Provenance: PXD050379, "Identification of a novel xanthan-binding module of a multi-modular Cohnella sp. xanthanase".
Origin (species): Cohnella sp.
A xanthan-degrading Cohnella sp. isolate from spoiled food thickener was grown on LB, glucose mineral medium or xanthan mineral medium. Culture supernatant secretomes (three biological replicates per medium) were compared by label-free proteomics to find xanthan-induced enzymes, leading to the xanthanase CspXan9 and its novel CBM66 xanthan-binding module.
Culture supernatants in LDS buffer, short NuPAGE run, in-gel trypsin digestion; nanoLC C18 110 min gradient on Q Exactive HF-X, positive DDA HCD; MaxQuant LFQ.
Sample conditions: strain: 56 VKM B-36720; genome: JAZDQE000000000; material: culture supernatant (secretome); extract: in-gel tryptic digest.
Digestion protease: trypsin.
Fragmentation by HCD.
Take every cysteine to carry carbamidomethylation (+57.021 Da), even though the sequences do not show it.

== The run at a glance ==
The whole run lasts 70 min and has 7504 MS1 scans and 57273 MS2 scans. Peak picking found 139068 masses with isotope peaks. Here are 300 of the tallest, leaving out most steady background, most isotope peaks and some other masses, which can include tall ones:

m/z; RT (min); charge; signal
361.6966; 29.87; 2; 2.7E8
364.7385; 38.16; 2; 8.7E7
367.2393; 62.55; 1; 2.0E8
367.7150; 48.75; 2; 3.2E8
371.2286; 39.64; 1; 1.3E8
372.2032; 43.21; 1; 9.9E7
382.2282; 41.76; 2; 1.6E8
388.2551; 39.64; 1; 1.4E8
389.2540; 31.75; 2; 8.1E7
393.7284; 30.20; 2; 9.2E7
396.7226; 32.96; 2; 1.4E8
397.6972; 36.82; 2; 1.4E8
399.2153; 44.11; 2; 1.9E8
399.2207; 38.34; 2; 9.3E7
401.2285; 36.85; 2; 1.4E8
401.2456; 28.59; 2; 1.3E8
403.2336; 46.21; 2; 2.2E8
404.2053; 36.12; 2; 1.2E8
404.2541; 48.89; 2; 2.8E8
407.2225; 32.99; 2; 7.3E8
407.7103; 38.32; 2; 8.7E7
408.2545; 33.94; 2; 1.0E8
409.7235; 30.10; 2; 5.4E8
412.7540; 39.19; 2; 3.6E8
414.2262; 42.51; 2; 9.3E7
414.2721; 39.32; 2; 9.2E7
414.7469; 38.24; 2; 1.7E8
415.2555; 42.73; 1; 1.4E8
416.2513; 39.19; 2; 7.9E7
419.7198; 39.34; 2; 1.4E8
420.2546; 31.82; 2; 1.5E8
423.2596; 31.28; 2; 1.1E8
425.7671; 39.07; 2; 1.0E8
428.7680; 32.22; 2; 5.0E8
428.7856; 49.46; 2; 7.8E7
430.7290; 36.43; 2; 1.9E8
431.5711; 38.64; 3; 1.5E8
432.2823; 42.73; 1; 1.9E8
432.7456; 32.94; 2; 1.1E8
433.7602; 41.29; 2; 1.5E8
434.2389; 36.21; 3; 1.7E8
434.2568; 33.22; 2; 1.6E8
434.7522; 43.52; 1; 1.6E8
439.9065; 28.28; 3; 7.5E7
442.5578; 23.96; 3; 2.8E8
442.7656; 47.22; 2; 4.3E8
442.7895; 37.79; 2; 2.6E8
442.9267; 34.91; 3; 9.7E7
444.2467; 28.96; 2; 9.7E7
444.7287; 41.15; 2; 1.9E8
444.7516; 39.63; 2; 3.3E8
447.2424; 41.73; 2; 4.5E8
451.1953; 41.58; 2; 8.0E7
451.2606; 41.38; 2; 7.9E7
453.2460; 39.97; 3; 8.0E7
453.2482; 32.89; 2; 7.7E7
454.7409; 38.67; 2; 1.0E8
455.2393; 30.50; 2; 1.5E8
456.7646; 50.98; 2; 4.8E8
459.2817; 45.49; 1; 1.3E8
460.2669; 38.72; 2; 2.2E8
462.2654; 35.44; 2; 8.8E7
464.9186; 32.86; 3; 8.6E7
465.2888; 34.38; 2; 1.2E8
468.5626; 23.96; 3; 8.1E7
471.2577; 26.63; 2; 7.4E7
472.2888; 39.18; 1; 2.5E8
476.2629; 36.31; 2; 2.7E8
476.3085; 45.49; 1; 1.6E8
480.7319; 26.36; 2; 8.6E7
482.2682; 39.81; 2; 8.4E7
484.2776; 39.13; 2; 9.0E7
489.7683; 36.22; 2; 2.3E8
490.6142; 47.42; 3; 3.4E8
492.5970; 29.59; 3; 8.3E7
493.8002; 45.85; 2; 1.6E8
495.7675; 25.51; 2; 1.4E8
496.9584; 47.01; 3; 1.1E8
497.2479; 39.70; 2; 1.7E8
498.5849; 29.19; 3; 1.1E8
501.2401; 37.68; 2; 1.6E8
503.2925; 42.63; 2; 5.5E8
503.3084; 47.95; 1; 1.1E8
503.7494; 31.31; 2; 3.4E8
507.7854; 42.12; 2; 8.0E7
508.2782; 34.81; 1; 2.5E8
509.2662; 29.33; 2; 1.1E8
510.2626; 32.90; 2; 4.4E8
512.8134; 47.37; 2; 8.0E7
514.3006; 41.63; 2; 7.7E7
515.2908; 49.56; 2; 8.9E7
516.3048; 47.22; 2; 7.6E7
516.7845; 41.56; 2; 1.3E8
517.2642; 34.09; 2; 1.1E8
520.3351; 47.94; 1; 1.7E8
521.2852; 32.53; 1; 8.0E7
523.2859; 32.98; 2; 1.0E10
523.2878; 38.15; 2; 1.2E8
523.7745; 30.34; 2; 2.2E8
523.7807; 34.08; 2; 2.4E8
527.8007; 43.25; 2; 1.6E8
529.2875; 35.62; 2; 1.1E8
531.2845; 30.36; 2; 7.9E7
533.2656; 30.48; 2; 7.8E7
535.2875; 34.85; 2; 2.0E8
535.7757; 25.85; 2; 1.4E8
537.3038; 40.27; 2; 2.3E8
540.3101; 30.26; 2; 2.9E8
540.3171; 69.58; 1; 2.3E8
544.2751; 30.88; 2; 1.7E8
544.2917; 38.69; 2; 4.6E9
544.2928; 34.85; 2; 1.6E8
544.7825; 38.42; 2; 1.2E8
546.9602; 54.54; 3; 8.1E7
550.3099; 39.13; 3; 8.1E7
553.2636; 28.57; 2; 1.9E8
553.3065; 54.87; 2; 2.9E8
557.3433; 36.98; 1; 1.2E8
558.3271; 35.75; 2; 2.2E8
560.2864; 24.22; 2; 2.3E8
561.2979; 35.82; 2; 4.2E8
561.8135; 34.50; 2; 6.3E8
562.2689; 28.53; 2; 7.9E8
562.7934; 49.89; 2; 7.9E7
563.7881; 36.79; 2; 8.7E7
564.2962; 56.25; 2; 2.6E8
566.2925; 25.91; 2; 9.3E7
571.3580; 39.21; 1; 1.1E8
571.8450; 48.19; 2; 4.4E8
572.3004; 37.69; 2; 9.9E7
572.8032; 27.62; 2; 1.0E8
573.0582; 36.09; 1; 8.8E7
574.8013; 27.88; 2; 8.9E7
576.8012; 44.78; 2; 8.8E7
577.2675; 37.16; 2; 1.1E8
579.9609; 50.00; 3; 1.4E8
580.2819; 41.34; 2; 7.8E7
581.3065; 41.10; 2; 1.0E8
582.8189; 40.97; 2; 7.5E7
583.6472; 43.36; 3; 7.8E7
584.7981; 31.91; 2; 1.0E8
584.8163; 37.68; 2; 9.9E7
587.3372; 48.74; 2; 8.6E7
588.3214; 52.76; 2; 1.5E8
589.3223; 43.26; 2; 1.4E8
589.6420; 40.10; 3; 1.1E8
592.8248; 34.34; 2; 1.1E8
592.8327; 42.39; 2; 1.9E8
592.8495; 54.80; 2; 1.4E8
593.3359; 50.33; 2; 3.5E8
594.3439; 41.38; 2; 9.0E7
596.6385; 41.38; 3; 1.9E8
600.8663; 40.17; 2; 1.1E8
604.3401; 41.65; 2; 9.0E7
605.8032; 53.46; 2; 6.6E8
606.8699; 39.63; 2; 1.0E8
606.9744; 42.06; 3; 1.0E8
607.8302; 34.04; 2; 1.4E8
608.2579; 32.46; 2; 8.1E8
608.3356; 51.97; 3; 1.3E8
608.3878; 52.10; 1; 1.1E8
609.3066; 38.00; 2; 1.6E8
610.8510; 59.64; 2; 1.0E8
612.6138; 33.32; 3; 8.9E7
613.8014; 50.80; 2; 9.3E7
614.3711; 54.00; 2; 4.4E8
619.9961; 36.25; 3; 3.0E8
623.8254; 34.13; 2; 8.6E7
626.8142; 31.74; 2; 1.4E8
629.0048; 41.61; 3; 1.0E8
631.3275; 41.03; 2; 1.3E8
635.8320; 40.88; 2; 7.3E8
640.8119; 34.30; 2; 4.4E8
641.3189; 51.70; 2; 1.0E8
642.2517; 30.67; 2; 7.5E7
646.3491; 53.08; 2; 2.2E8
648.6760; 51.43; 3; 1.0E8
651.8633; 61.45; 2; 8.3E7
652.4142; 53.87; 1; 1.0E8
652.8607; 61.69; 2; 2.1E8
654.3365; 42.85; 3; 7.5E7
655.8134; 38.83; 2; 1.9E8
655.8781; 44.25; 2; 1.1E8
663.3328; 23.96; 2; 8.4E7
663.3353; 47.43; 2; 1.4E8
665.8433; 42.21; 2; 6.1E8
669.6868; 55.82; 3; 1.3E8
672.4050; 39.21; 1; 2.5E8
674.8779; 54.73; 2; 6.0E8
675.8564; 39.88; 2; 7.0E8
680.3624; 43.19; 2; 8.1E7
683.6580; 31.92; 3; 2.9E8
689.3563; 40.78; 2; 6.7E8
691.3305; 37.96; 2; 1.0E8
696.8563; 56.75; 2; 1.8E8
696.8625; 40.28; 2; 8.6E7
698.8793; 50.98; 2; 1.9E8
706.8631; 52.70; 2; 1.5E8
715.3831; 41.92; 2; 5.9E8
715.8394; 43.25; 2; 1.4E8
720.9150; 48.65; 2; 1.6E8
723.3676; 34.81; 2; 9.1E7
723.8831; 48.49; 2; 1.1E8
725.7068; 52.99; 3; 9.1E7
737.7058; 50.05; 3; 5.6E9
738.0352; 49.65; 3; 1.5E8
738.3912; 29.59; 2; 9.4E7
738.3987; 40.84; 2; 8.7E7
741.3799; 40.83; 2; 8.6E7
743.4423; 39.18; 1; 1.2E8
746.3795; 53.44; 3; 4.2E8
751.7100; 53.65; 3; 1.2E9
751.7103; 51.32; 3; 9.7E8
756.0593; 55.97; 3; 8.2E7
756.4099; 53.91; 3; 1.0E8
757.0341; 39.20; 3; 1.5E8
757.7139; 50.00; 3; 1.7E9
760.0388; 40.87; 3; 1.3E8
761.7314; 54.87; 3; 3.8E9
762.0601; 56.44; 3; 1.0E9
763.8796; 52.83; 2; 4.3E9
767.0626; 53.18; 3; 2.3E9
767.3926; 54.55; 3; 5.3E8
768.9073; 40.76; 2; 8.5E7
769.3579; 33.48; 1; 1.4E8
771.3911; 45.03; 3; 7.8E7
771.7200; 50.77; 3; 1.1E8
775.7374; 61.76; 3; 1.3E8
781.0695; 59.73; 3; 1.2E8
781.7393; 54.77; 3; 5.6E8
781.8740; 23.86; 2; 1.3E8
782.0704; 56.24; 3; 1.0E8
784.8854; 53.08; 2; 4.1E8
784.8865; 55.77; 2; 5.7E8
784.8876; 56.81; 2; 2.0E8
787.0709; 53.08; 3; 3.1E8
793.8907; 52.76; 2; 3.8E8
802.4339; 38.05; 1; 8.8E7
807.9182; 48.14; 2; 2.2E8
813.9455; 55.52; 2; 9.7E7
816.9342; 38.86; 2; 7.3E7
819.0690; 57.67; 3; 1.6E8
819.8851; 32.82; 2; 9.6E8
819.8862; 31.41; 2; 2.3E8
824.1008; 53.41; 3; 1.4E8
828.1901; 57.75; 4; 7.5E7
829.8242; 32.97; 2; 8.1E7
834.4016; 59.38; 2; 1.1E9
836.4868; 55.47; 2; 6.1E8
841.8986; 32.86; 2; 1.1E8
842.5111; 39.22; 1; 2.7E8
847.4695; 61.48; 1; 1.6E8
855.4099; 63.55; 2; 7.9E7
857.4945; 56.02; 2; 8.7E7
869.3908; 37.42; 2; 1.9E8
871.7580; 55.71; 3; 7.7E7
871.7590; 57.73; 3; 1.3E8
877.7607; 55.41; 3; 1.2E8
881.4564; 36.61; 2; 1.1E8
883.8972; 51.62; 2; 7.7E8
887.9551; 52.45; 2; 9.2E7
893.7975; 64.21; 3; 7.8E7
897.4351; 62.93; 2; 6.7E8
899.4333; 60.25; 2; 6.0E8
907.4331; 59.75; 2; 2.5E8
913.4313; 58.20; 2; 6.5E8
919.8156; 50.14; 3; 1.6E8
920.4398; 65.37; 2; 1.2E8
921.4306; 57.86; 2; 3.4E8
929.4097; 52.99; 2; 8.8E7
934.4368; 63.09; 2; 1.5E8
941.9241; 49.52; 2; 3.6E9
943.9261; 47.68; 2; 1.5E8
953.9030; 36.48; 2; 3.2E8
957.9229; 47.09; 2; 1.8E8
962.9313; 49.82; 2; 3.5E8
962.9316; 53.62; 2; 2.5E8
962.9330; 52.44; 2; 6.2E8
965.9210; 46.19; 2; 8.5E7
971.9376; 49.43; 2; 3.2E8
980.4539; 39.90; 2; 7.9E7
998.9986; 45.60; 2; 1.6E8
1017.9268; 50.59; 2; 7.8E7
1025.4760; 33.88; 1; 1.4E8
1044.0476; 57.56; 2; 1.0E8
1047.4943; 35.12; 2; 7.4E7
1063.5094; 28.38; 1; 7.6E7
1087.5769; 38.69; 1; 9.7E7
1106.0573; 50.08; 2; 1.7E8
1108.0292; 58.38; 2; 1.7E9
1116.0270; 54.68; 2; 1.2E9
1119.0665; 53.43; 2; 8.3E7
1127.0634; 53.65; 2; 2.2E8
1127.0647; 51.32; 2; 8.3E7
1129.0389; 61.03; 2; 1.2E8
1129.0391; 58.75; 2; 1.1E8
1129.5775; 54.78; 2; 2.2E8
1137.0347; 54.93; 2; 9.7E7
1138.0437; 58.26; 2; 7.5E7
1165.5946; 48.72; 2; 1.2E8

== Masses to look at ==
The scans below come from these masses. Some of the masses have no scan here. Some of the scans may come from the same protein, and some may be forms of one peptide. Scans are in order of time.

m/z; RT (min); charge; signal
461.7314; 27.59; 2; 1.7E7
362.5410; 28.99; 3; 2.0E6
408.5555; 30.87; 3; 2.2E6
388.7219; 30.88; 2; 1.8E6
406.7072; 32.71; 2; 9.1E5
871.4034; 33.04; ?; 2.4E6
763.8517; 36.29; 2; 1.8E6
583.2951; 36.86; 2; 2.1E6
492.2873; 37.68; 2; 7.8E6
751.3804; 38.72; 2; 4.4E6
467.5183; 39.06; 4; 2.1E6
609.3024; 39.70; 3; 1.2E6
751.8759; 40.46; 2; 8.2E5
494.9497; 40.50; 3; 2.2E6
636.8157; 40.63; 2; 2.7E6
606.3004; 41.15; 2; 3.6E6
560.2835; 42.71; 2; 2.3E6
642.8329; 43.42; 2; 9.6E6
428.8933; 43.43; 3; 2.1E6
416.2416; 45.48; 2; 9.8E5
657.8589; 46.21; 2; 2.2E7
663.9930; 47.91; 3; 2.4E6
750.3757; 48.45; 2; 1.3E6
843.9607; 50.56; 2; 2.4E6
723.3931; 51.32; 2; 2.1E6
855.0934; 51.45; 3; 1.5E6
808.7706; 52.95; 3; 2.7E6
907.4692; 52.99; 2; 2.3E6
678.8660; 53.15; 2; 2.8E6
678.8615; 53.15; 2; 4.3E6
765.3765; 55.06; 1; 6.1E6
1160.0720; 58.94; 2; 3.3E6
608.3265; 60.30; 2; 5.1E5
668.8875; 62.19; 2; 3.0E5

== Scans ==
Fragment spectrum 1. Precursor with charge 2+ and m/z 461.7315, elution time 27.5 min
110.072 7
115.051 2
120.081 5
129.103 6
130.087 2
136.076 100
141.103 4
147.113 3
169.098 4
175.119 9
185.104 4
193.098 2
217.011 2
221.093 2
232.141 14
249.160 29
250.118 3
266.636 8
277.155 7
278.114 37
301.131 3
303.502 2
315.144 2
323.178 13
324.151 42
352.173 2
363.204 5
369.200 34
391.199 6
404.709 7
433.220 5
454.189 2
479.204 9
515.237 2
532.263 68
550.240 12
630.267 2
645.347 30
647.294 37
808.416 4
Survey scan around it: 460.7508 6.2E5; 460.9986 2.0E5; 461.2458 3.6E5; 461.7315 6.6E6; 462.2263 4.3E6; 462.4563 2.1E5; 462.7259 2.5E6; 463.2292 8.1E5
Call: GGYLYHGR
Match probability: 0.99
Source protein: Large ribosomal subunit protein uL18 (rplR, A0ABT6T9A5, Cohnella hashimotonis)
Interpreted peaks:
imm. H 110.07
b2 115.05
imm. Y 136.08
y1 175.12
GY-28 internal 193.10
GY internal 221.09
y2 232.14
YL-28 internal 249.16
a3 250.12
y4(2+) 266.64
YL internal 277.16
b3 278.11
YH internal 301.13
y5(2+) 323.18
y3-17 352.17
a4 363.20
y3 369.20
b4 391.20
y6(2+) 404.71
y7(2+) 433.22
y4-17 515.24
y4 532.26
y5 645.35
y6 808.42

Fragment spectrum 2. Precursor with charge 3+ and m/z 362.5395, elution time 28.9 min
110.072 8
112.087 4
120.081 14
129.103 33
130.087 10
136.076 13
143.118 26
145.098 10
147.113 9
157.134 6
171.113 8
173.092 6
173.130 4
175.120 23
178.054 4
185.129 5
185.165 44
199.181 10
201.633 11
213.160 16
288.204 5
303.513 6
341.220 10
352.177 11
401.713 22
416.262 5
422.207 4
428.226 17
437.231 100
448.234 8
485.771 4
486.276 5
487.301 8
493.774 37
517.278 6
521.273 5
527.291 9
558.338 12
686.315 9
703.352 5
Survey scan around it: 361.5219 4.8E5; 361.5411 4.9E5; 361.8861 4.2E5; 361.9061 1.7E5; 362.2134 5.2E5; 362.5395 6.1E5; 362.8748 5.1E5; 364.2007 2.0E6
Call: VLAVGEDARR
Match probability: 0.90
Source protein: Cell shape-determining protein MreB (mreB, A0ABT6TVC8, Cohnella hashimotonis)
Interpreted peaks:
imm. R-17 112.09
AV-28 internal 143.12
LA-28 internal 157.13
AV internal 171.11
y1 175.12
LA internal 185.13
a2 185.17
y3(2+) 201.63
b2 213.16
LAVG internal 341.22
y6(2+) 352.18
y7(2+) 401.71
y8-18(2+) 428.23
y8(2+) 437.23
y9(2+) 493.77
y6 703.35

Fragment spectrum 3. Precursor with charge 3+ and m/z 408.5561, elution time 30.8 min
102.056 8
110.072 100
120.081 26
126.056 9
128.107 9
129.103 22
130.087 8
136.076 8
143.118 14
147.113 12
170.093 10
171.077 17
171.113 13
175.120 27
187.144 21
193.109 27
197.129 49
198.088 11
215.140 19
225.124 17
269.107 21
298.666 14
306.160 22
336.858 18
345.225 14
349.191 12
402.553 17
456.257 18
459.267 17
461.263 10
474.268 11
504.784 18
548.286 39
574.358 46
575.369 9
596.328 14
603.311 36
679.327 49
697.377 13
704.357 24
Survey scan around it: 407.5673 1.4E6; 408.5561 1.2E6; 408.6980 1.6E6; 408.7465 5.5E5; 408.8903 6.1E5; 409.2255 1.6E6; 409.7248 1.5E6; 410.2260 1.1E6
Call: QSPTLTHNLGR
Match probability: 0.99
Source protein: 2-oxoglutarate dehydrogenase E1 component (odhA, A0ABT6TET2, Cohnella hashimotonis)
Interpreted peaks:
imm. H 110.07
y1 175.12
b2-18 198.09
y5(2+) 298.67
y9(3+) 336.86
y3 345.23
y6(2+) 349.19
prec-18(3+) 402.55
y8(2+) 456.26
y4 459.27
y9(2+) 504.78
y5 596.33
y6 697.38

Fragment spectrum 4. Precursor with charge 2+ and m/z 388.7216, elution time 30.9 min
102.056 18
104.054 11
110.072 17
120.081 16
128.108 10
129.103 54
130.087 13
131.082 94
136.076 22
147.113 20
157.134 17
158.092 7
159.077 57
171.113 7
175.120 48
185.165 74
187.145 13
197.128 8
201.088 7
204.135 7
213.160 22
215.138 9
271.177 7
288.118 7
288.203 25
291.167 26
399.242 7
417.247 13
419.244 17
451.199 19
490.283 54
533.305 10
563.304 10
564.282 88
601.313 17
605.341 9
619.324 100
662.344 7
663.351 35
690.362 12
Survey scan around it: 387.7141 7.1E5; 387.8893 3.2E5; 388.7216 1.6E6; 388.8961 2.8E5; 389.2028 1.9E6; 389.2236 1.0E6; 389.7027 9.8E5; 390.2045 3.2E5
Call: IVLCSGK
Match probability: 0.99
Source protein: 2-oxoglutarate dehydrogenase E1 component (odhA, A0ABT6TET2, Cohnella hashimotonis)
Interpreted peaks:
y1-18 129.10
y1-17 130.09
y1 147.11
a2 185.17
y2 204.14
b2 213.16
y3 291.17
y4 451.20
y5 564.28
y6 663.35

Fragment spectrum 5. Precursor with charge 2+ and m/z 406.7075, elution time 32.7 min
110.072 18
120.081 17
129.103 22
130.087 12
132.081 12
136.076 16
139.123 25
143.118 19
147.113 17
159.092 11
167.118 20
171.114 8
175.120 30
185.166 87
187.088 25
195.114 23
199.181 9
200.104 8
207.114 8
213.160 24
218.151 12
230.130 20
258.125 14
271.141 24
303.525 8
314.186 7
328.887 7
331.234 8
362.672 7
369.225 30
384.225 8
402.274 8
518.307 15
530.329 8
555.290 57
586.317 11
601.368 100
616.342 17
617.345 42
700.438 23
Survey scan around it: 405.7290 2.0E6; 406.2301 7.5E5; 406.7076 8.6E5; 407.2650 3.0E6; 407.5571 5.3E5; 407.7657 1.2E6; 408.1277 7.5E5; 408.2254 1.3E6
Call: AWGEPPR
Match probability: 0.55
Competing matches: something else [0.45]
Source protein: 2-oxoglutarate dehydrogenase E1 component (odhA, A0ABT6TET2, Cohnella hashimotonis), if the peptide is right
Interpreted peaks:
imm. W 159.09
y1 175.12
a2 230.13
b2 258.13
y6-17(2+) 362.67
y3 369.23
y5 555.29

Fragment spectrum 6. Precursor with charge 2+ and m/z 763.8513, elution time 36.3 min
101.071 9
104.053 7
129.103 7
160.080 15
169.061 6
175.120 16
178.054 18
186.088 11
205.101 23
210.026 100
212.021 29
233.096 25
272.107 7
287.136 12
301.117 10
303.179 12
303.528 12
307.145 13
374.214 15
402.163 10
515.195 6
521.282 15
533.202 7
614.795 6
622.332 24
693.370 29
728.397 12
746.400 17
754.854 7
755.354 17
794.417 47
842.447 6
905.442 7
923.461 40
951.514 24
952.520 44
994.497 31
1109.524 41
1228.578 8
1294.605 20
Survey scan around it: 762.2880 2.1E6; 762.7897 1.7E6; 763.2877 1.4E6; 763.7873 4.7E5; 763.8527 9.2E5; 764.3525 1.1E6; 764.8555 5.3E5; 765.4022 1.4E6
Call: MTGQDAETATFAQR
Match probability: 0.99
Source protein: 2-oxoglutarate dehydrogenase E1 component (odhA, A0ABT6TET2, Cohnella hashimotonis)
Interpreted peaks:
imm. Q 101.07
imm. M 104.05
y1 175.12
GQ internal 186.09
a2 205.10
b2 233.10
b3-18 272.11
TGQ internal 287.14
GQD internal 301.12
y2 303.18
y3 374.21
TGQD internal 402.16
b5-18 515.20
y4 521.28
b5 533.20
y5 622.33
y6 693.37
y7 794.42
y8-18 905.44
y8 923.46
y9 994.50
y10 1109.52
y12 1294.61

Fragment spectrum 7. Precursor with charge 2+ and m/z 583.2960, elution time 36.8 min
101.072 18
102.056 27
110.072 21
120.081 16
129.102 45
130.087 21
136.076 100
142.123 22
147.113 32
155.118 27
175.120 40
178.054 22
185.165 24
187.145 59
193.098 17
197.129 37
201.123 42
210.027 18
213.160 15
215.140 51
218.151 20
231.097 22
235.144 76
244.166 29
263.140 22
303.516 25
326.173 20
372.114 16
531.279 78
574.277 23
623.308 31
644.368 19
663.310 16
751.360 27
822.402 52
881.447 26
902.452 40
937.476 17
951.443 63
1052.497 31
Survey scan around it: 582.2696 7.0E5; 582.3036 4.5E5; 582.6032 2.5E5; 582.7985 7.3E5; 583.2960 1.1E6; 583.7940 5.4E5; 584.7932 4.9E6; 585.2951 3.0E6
Call: LTEAQFEEAK
Match probability: 0.99
Source protein: 2-oxoglutarate dehydrogenase E1 component (odhA, A0ABT6TET2, Cohnella hashimotonis)
Interpreted peaks:
imm. Q 101.07
imm. E 102.06
imm. F 120.08
y1-18 129.10
y1-17 130.09
y1 147.11
a2 187.15
b2-18 197.13
y2-17 201.12
b2 215.14
y2 218.15
TE internal 231.10
b3-18 326.17
y5 623.31
y6 751.36
y7 822.40
y8 951.44
y9 1052.50

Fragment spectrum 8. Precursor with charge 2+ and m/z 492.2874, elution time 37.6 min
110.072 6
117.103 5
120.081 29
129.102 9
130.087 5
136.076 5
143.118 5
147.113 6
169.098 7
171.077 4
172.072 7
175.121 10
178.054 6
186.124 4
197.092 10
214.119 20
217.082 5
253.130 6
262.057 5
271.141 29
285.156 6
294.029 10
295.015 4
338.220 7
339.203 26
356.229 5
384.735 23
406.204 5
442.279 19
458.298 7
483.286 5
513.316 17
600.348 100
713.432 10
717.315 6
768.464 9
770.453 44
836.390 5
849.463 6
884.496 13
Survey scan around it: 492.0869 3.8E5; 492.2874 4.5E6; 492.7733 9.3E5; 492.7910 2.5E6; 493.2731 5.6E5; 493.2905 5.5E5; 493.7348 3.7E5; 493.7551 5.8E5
Call: VNAVSAGPIR
Match probability: 0.99
Source protein: Enoyl-[acyl-carrier-protein] reductase [NADH] (fabI, A0ABT6TEU0, Cohnella hashimotonis)
Interpreted peaks:
y1 175.12
a2 186.12
b2-17 197.09
b2 214.12
b3 285.16
AGPI internal 339.20
y4 442.28
prec-18(2+) 483.29
y5 513.32
y6 600.35
y8 770.45
y9 884.50

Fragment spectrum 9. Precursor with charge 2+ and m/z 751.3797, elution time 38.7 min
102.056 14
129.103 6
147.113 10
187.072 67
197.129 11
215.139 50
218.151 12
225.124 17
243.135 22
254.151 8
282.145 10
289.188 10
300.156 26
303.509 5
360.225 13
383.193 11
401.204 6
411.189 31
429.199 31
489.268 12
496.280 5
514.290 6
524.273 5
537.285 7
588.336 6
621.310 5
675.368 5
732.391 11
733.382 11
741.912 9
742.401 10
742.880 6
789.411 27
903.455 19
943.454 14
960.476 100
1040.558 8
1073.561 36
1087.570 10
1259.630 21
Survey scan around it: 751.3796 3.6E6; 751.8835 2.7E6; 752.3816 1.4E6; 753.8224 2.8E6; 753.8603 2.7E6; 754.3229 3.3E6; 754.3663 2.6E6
Call: EIGEIGNGGSVEAAAK
Match probability: 0.99
Source protein: Large ribosomal subunit protein uL18 (rplR, A0ABT6T9A5, Cohnella hashimotonis)
Interpreted peaks:
a1 102.06
y1-18 129.10
y1 147.11
GE internal 187.07
a2 215.14
y2 218.15
b2-18 225.12
b2 243.14
b3-18 282.15
y3 289.19
b3 300.16
y4 360.23
a4 401.20
b4-18 411.19
b4 429.20
y5 489.27
b5-18 524.27
y12(2+) 537.29
y6 588.34
y14-18(2+) 621.31
y7 675.37
y8 732.39
y9 789.41
y10 903.46
y11-17 943.45
y11 960.48
y12 1073.56
y14 1259.63

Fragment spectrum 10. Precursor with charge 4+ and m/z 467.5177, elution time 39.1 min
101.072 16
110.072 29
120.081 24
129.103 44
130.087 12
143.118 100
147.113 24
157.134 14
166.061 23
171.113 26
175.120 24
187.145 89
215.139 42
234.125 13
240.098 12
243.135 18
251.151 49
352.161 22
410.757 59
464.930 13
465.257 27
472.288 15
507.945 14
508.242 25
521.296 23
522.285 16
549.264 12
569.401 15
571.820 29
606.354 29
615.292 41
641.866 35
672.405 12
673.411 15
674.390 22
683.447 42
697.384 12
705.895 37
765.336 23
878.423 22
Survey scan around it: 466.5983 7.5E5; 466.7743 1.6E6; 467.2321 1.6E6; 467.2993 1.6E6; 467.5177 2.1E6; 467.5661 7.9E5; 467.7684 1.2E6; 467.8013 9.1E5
Call: unidentified

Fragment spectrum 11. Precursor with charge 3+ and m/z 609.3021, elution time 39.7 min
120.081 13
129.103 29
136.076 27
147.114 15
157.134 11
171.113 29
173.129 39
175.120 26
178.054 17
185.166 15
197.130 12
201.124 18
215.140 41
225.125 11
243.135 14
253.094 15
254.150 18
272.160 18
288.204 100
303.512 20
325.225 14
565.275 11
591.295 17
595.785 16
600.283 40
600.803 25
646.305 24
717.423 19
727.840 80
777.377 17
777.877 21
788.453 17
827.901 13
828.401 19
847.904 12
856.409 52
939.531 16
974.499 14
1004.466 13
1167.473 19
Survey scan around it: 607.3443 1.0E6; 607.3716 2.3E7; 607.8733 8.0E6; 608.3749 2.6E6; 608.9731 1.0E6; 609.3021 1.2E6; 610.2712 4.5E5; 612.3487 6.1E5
Call: IGTVYTGGRQEEMDIR selected as M+1
Match probability: 0.99
Source protein: Cell shape-determining protein MreB (mreB, A0ABT6TVC8, Cohnella hashimotonis)
Interpreted peaks:
imm. Y 136.08
b2 171.11
TV-28 internal 173.13
y1 175.12
TV internal 201.12
b3-18 254.15
b3 272.16
y2 288.20
y10(2+) 595.79
y12(2+) 727.84
y13(2+) 777.38
y13(2+) M+1 777.88
y14(2+) 827.90
y14(2+) M+1 828.40
y15-17(2+) 847.90
y15(2+) 856.41

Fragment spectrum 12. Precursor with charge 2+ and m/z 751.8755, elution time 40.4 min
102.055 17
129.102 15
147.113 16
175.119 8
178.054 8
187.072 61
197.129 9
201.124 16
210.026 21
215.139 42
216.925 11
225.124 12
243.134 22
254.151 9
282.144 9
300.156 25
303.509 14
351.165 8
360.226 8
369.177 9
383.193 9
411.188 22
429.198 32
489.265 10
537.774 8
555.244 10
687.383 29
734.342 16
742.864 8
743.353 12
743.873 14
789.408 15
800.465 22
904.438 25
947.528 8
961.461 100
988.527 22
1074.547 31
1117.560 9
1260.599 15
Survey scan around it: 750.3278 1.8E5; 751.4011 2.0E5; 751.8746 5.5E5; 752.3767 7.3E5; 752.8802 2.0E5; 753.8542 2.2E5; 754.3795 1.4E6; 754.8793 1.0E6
Compared with scan 9, the neutral mass is about 0.99 Da heavier. Shared peaks include that scan's b2, b3, b4, y1, y4, y5 and y9. Moved by the same mass, divided by the ion's charge: that scan's y10 to 904.44, y11 to 961.46, y12 to 1074.55, y12(2+) to 537.77, y14 to 1260.60.
Call: EIGEIGN[Deamidated]GGSVEAAAK
Match probability: 0.99
Source protein: Large ribosomal subunit protein uL18 (rplR, A0ABT6T9A5, Cohnella hashimotonis)
Interpreted peaks:
a1 102.06
y1-18 129.10
y1 147.11
GE internal 187.07
y2-17 201.12
a2 215.14
b2-18 225.12
b2 243.13
b3-18 282.14
b3 300.16
y4 360.23
b4-18 411.19
b4 429.20
y5 489.27
y12(2+) 537.77
prec-18(2+) 742.86
prec-17(2+) 743.35
y9 789.41
y10 904.44
y11 961.46
y12 1074.55
y14 1260.60

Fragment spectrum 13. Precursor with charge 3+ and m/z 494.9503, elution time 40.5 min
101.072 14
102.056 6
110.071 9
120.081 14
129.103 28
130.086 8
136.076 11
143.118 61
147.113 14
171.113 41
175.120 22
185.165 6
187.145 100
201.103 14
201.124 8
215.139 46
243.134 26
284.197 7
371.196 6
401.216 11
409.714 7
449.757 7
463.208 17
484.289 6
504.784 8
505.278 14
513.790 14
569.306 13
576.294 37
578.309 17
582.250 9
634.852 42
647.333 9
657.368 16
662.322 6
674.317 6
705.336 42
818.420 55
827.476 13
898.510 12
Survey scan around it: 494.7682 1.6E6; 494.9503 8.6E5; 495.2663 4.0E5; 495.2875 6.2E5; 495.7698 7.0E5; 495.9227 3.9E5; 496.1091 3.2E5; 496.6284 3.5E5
Call: not identified

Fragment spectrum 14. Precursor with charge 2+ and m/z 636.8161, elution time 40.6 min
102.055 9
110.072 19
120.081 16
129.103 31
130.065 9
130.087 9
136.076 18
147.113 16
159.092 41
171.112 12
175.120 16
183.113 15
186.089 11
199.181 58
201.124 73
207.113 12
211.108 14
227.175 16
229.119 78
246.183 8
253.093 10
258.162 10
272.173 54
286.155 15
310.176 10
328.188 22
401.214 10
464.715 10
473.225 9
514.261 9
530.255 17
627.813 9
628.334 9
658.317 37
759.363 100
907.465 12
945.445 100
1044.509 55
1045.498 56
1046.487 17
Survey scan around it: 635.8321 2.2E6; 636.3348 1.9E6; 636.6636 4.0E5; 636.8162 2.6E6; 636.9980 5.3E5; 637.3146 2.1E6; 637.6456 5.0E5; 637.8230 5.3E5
Call: EVVWTQEEPR
Match probability: 0.99
Source protein: 2-oxoglutarate dehydrogenase E1 component (odhA, A0ABT6TET2, Cohnella hashimotonis)
Interpreted peaks:
a1 102.06
imm. W 159.09
y1 175.12
a2 201.12
b2-18 211.11
b2 229.12
VW-28 internal 258.16
y2 272.17
VW internal 286.16
b3-18 310.18
b3 328.19
y3 401.21
y7-17(2+) 464.72
y7(2+) 473.23
b4 514.26
y4 530.26
prec-18(2+) 627.81
y5 658.32
y6 759.36
y7 945.45
y8 1044.51

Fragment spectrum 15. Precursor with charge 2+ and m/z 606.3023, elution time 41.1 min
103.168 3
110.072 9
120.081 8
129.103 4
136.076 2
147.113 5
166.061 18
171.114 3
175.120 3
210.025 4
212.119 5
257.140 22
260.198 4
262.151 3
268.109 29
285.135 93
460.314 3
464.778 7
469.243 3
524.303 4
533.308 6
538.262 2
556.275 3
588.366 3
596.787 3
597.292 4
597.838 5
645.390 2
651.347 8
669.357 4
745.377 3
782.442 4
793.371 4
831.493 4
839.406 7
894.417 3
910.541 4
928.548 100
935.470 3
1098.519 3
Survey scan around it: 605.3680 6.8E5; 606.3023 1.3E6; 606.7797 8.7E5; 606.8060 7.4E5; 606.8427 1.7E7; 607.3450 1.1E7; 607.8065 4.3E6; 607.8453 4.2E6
Call: unassigned

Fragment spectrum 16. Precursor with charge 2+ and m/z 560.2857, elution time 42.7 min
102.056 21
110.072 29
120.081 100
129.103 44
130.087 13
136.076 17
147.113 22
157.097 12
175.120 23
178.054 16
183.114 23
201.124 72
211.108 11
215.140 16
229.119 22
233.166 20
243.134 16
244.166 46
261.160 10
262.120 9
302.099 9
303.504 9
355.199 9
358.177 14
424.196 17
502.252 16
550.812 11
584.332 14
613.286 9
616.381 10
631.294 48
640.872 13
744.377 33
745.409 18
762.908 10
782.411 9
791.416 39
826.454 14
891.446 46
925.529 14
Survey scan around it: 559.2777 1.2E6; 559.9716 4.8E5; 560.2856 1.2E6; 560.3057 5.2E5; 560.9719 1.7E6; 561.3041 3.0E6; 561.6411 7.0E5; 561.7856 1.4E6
Call: EVFLEEEPK
Match probability: 0.99
Source protein: Cell shape-determining protein MreB (mreB, A0ABT6TVC8, Cohnella hashimotonis)
Interpreted peaks:
a1 102.06
imm. F 120.08
y1-18 129.10
y1-17 130.09
y1 147.11
a2 201.12
b2-18 211.11
LE-28 internal 215.14
b2 229.12
FL-28 internal 233.17
LE internal 243.13
y2 244.17
FL internal 261.16
y3-18 355.20
b3-18 358.18
y4 502.25
y5-18 613.29
y5 631.29
y6 744.38
y7 891.45

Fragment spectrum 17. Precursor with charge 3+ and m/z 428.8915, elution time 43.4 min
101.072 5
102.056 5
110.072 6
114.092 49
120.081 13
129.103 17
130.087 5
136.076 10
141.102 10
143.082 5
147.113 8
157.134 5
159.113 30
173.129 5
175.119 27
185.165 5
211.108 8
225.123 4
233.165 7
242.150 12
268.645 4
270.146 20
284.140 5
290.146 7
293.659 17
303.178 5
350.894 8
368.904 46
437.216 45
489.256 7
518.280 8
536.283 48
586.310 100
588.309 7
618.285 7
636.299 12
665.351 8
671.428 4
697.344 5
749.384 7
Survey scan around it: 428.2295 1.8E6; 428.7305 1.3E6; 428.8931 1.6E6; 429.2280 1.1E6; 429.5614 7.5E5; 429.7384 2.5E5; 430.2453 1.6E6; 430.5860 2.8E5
Call: AKGYESIVFDR
Match probability: 0.99
Source protein: Large ribosomal subunit protein uL18 (rplR, A0ABT6T9A5, Cohnella hashimotonis)
Interpreted peaks:
imm. E 102.06
imm. F 120.08
imm. Y 136.08
y1 175.12
y4(2+) 268.65
y2 290.15
y3 437.22
b9-18(2+) 489.26
y4 536.28
b6-18 618.29
b6 636.30
b7 749.38

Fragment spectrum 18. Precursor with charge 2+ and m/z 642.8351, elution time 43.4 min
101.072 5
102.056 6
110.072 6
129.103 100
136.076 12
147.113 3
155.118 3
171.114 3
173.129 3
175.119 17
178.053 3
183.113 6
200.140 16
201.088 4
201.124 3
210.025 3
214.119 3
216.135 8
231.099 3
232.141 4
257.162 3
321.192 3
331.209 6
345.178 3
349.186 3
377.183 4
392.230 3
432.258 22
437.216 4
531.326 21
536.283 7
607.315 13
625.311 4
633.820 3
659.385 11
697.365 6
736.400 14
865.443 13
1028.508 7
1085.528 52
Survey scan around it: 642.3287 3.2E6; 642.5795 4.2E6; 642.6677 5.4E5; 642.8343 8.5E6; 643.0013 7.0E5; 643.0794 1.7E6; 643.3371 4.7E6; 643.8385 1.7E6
The same neutral mass as scan 17, in a different charge state and at about the same time. The peaks in common include scan 17's y1, y3 and y4.
Call: AKGYESIVFDR
Match probability: 0.99
Source protein: Large ribosomal subunit protein uL18 (rplR, A0ABT6T9A5, Cohnella hashimotonis)
Interpreted peaks:
imm. E 102.06
imm. Y 136.08
SI-28 internal 173.13
y1 175.12
b2-17 183.11
b2 200.14
SI internal 201.12
b3 257.16
KGY internal 349.19
y3 437.22
y4 536.28
y10(2+) 607.32
y6 736.40
y7 865.44
y8 1028.51
y9 1085.53

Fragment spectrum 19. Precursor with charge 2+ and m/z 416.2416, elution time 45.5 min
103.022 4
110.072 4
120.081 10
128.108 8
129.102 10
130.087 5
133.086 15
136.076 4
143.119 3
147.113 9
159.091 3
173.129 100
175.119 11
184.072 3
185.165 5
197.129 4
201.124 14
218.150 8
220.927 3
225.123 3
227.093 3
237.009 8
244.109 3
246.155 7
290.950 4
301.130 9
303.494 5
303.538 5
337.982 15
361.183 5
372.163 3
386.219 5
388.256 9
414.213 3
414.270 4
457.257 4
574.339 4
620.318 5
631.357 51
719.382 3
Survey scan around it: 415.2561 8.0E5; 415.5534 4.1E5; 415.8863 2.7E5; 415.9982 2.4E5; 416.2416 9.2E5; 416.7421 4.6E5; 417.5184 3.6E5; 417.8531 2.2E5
Call: SIGWGIAK
Match probability: 0.98
Source protein: Enoyl-[acyl-carrier-protein] reductase [NADH] (fabI, A0ABT6TEU0, Cohnella hashimotonis)
Interpreted peaks:
y1-18 129.10
y1-17 130.09
y1 147.11
imm. W 159.09
a2 173.13
b2 201.12
y2 218.15
GW internal 244.11
GWG internal 301.13
y4 388.26
IGWG internal 414.21
y5 574.34
y6 631.36

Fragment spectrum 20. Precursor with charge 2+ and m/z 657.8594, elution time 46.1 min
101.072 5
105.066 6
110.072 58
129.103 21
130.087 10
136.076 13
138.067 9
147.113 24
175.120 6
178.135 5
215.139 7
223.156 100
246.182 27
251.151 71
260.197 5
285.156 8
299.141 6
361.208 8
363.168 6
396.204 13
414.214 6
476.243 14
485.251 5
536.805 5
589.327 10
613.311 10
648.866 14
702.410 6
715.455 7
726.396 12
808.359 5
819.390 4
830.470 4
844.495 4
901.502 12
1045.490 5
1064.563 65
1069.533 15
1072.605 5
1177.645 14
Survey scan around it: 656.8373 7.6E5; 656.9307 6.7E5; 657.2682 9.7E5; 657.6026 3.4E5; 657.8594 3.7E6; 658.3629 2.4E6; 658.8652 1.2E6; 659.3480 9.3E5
Call: HIYAQLIDDVK
Match probability: 0.99
Source protein: Large ribosomal subunit protein uL18 (rplR, A0ABT6T9A5, Cohnella hashimotonis)
Interpreted peaks:
imm. Q 101.07
imm. H 110.07
y1-18 129.10
y1-17 130.09
imm. Y 136.08
y1 147.11
a2 223.16
y2 246.18
b2 251.15
y3 361.21
YAQ internal 363.17
b3-18 396.20
b3 414.21
b4 485.25
b5 613.31
y6 702.41
b6 726.40
y7 830.47
y8 901.50
y9 1064.56
b9 1069.53
y10 1177.65

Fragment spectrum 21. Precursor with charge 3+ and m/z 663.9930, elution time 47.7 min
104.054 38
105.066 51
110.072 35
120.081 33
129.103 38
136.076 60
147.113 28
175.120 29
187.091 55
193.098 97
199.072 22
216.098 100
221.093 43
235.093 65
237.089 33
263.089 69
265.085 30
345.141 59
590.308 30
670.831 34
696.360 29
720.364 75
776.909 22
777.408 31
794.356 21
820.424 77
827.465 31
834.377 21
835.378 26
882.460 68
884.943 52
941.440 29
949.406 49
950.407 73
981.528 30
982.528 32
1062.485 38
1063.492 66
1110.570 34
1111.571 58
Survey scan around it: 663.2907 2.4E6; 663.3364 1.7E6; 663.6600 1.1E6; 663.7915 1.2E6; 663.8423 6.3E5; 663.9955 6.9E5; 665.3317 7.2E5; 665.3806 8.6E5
Call: GYESIVFDRGGYLYHGR selected as M+1
Match probability: 0.90
Source protein: Large ribosomal subunit protein uL18 (rplR, A0ABT6T9A5, Cohnella hashimotonis)
Interpreted peaks:
imm. H 110.07
imm. F 120.08
imm. Y 136.08
y1 175.12
a2 193.10
b2 221.09
y11(2+) 670.83
y12(2+) 720.36
y13(2+) 776.91
y13(2+) M+1 777.41
y14(2+) 820.42
y15(2+) 884.94

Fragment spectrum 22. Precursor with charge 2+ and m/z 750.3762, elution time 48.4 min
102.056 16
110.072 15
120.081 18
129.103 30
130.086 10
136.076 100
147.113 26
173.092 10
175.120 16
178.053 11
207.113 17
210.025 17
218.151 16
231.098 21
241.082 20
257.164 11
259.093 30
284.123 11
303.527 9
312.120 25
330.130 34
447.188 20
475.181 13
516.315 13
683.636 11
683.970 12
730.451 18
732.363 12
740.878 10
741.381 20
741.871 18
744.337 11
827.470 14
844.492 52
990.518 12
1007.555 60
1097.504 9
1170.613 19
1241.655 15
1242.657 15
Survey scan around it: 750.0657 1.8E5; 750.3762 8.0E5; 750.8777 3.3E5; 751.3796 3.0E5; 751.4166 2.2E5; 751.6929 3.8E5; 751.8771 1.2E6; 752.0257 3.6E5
Call: EEAYYNTLNAIAK
Match probability: 0.99
Source protein: Restriction endonuclease subunit S (KB449_05440, A0ABT6TEJ7, Cohnella hashimotonis)
Interpreted peaks:
a1 102.06
y1-18 129.10
y1-17 130.09
imm. Y 136.08
y1 147.11
y2 218.15
a2 231.10
b2-18 241.08
b2 259.09
b3-18 312.12
b3 330.13
b4-18 475.18
y5 516.32
y7 730.45
y8-17 827.47
y8 844.49
y9 1007.56
y10 1170.61
y11 1241.66
y11 M+1 1242.66

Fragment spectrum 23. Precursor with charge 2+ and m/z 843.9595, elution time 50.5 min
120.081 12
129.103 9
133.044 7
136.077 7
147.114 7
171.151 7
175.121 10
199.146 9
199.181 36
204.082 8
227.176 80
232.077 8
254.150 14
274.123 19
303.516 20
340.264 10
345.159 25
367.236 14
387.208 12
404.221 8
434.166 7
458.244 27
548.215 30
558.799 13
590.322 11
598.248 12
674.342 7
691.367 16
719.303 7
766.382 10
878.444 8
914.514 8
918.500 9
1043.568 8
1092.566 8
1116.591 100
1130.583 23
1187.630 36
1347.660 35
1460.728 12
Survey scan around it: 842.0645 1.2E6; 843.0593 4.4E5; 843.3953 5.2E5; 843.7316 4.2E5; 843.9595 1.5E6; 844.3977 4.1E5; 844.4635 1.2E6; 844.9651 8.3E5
Call: ILICAPTNITSVEQK
Match probability: 0.99
Source protein: Cell shape-determining protein MreB (mreB, A0ABT6TVC8, Cohnella hashimotonis)
Interpreted peaks:
y1-18 129.10
imm. C(cam) 133.04
y1 147.11
a2 199.18
CA-28 internal 204.08
b2 227.18
CA internal 232.08
IC internal 274.12
b3 340.26
ICA internal 345.16
LIC internal 387.21
y3 404.22
LICA internal 458.24
y10(2+) 558.80
y5 590.32
y12(2+) 674.34
y6 691.37
y8 918.50
y10 1116.59
y11 1187.63
y12 1347.66
y13 1460.73

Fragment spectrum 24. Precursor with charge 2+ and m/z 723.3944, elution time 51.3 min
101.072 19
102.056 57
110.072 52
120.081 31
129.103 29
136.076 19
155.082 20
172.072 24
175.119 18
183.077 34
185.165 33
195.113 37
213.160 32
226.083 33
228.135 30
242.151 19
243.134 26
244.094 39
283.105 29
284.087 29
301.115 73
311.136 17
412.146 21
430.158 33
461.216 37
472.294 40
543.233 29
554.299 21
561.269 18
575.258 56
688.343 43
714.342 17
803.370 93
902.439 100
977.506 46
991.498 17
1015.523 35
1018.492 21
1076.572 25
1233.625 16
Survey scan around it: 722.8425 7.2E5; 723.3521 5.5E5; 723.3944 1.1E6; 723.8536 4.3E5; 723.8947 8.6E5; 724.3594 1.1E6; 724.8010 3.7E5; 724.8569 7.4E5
Call: VILETGLLSDEEK
Match probability: 0.60
Competing matches: something else [0.40]
Source protein: Deoxyribose-phosphate aldolase (deoC, A0ABT6TCI3, Cohnella hashimotonis), if the peptide is right
Interpreted peaks:
imm. E 102.06
y1-18 129.10
a2 185.17
b2 213.16
y9 991.50
y11 1233.63

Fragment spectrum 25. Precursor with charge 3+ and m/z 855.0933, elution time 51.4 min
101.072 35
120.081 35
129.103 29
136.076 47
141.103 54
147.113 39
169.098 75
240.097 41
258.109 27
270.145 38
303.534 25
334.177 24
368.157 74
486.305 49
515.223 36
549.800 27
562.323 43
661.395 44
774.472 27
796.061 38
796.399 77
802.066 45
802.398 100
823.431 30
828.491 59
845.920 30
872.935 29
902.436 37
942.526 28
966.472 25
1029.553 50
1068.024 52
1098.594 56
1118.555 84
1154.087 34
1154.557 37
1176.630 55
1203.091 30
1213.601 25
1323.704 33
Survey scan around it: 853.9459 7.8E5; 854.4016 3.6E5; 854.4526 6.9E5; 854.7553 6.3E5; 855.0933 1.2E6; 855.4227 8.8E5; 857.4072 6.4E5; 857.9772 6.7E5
Call: ASPATGFADVHADEQNYIVTQSLK selected as M+1
Match probability: 0.60
Competing matches: something else [0.40]
Source protein: 2-oxoglutarate dehydrogenase E1 component (odhA, A0ABT6TET2, Cohnella hashimotonis), if the peptide is right
Interpreted peaks:
imm. Q 101.07
imm. F 120.08
y1-18 129.10
imm. Y 136.08
y1 147.11
PAT internal 270.15
y22(3+) 802.07
y22(3+) M+1 802.40
y15(2+) 872.94
y19(2+) 1068.02
y20(2+) 1118.56
y21(2+) 1154.09
y10-17 1176.63

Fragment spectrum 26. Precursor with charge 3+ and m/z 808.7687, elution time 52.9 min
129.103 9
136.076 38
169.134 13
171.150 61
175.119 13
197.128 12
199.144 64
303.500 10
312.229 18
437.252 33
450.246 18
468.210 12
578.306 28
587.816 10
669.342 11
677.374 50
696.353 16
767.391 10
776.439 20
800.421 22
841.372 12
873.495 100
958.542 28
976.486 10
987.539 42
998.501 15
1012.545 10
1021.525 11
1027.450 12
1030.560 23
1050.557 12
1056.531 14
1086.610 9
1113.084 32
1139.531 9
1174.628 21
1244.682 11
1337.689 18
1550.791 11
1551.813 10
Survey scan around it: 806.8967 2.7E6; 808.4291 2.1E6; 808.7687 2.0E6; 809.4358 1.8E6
Call: VVLANNPSHLEYVNPVVQGFAR selected as M+1
Match probability: 0.99
Source protein: 2-oxoglutarate dehydrogenase E1 component (odhA, A0ABT6TET2, Cohnella hashimotonis)
Interpreted peaks:
imm. Y 136.08
PV-28 internal 169.13
a2 171.15
y1 175.12
PV internal 197.13
b2 199.14
b3 312.23
y8(2+) 437.25
y4 450.25
y5 578.31
b11(2+) 587.82
b12(2+) 669.34
y6 677.37
b14-17(2+) 767.39
y7 776.44
y8 873.50
y9 987.54
y19(2+) 1056.53
y10 1086.61
y20(2+) 1113.08
b11 1174.63
b12 1337.69
b14 1550.79

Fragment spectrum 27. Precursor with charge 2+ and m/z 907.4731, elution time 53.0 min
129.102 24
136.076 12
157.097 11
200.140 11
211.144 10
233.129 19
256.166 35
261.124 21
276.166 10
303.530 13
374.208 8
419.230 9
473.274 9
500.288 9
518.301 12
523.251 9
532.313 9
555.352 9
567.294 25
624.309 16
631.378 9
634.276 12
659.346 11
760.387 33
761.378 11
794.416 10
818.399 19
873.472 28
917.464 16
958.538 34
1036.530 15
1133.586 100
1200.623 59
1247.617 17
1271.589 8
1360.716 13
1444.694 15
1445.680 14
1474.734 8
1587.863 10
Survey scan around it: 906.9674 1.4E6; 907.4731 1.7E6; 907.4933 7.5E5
Call: GVVLDEPSVVAIENDTR selected as M+1
Match probability: 0.99
Source protein: Cell shape-determining protein MreB (mreB, A0ABT6TVC8, Cohnella hashimotonis)
Interpreted peaks:
a2 129.10
b2 157.10
b3 256.17
y2 276.17
y5 634.28
y7 818.40
y8 917.46
y11 1200.62
y13 1444.69

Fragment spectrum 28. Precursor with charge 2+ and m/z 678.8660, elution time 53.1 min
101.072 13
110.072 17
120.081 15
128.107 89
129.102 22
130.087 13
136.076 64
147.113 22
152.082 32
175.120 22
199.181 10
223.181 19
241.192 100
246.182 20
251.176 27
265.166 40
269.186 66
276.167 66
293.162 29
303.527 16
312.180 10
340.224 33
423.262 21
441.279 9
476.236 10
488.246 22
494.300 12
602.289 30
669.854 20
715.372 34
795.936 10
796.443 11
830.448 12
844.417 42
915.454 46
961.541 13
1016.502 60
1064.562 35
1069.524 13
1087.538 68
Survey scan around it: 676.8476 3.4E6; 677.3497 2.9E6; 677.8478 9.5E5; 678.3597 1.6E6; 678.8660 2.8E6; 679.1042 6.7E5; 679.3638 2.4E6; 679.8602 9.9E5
Call: [Acetyl]-HIYAQLIDDVK
Match probability: 0.50
Competing matches: something else [0.50]
Source protein: Large ribosomal subunit protein uL18 (rplR, A0ABT6T9A5, Cohnella hashimotonis), if the peptide is right
Interpreted peaks:
imm. Q 101.07
imm. H 110.07
y1-18 129.10
y1-17 130.09
imm. Y 136.08
y1 147.11
a1 152.08
y2 246.18
a2 265.17
b2 293.16
y4 476.24
prec-18(2+) 669.85
y9 1064.56

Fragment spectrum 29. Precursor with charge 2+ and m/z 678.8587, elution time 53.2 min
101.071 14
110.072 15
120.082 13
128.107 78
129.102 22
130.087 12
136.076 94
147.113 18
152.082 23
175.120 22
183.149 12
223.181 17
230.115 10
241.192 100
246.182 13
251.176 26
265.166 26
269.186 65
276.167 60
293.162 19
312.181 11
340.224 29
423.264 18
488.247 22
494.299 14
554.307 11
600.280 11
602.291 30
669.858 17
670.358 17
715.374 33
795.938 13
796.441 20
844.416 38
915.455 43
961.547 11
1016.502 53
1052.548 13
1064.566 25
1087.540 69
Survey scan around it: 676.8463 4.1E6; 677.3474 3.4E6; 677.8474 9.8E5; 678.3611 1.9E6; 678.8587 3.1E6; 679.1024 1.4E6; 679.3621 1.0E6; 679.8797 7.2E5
Call: unassigned

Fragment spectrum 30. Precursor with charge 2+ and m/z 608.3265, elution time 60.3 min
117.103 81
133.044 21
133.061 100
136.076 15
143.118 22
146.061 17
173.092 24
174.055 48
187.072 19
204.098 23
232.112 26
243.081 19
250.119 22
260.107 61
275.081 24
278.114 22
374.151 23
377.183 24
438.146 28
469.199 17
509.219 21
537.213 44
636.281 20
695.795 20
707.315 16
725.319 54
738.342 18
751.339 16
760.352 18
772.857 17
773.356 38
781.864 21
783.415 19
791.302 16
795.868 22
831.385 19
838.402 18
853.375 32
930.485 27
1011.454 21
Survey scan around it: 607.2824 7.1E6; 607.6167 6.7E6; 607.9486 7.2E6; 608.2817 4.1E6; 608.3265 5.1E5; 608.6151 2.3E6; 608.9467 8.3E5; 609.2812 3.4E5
Call: TAIFNYLFAR
Match probability: 0.90
Source protein: Glutamate--tRNA ligase (gltX, A0ABT6T945, Cohnella hashimotonis)
Interpreted peaks:
imm. Y 136.08
b2 173.09
y6 783.42
y7 930.49

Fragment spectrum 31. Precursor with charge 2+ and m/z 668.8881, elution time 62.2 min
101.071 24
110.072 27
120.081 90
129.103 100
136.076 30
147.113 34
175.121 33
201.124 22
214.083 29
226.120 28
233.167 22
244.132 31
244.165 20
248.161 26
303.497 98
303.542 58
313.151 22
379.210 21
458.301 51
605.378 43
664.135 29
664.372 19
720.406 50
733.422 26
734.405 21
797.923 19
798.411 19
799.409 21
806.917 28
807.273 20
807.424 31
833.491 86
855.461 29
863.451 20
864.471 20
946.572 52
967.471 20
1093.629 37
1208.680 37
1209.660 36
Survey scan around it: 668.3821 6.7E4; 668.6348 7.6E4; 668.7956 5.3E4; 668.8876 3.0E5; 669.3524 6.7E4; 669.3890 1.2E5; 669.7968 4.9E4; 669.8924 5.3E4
Call: KDFLIDLIGFR
Match probability: 0.99
Source protein: 2-oxoglutarate dehydrogenase E1 component (odhA, A0ABT6TET2, Cohnella hashimotonis)
Interpreted peaks:
imm. F 120.08
y1 175.12
b2-18 226.12
b2 244.13
y3 379.21
y5 605.38
y6 720.41
y7 833.49
y8 946.57
y9 1093.63
y10 1208.68

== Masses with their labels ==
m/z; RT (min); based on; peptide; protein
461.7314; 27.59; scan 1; GGYLYHGR; rplR
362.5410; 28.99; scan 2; VLAVGEDARR; mreB
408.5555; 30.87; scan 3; QSPTLTHNLGR; odhA
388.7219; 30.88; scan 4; IVLCSGK; odhA
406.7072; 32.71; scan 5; AWGEPPR (uncertain); odhA, if the peptide is right
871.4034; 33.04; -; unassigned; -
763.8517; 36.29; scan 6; MTGQDAETATFAQR; odhA
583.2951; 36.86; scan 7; LTEAQFEEAK; odhA
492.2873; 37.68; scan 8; VNAVSAGPIR; fabI
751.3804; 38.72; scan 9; EIGEIGNGGSVEAAAK; rplR
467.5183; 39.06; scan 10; unassigned; -
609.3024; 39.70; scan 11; IGTVYTGGRQEEMDIR selected as M+1; mreB
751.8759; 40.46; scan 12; EIGEIGN[Deamidated]GGSVEAAAK; rplR
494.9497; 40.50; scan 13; unassigned; -
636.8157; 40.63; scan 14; EVVWTQEEPR; odhA
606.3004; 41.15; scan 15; unassigned; -
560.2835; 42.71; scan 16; EVFLEEEPK; mreB
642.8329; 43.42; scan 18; AKGYESIVFDR; rplR
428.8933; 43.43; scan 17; AKGYESIVFDR; rplR
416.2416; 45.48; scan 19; SIGWGIAK; fabI
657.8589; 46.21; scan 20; HIYAQLIDDVK; rplR
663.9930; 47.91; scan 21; GYESIVFDRGGYLYHGR selected as M+1; rplR
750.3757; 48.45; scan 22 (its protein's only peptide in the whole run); EEAYYNTLNAIAK; Restriction endonuclease subunit S (A0ABT6TEJ7) (rests on one peptide)
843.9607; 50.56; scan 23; ILICAPTNITSVEQK; mreB
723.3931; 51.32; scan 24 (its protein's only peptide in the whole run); VILETGLLSDEEK (uncertain); deoC, if the peptide is right (rests on one peptide)
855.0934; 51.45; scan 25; ASPATGFADVHADEQNYIVTQSLK selected as M+1 (uncertain); odhA, if the peptide is right
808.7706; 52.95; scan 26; VVLANNPSHLEYVNPVVQGFAR selected as M+1; odhA
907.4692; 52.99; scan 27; GVVLDEPSVVAIENDTR selected as M+1; mreB
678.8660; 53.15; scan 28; [Acetyl]-HIYAQLIDDVK (only a guess); rplR, if the peptide is right
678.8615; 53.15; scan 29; unassigned; -
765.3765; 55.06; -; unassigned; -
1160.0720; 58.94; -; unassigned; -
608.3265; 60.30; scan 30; TAIFNYLFAR; gltX
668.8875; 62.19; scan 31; KDFLIDLIGFR; odhA

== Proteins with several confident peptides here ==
- Scans 1, 9, 12, 17, 18, 20 and 21: 5 peptides of Large ribosomal subunit protein uL18 (rplR, A0ABT6T9A5, Cohnella hashimotonis). These scans cover residues 39-49, 62-77 and 88-106 of its 121 residues. Scan 28 may belong here too.
- Scans 2, 11, 16, 23 and 27: 5 peptides of Cell shape-determining protein MreB (mreB, A0ABT6TVC8, Cohnella hashimotonis). These scans cover residues 23-39, 41-50, 98-112, 125-133 and 210-225 of its 331 residues.
- Scans 3, 4, 6, 7, 14, 26 and 31: 7 peptides of 2-oxoglutarate dehydrogenase E1 component (odhA, A0ABT6TET2, Cohnella hashimotonis). These scans cover residues 319-340, 455-465, 506-515, 621-634, 829-835, 883-892 and 947-957 of its 957 residues. Scans 5 and 25 may belong here too.
- Scans 8 and 19: 2 peptides of Enoyl-[acyl-carrier-protein] reductase [NADH] (fabI, A0ABT6TEU0, Cohnella hashimotonis). These scans cover residues 20-27 and 186-195 of its 258 residues.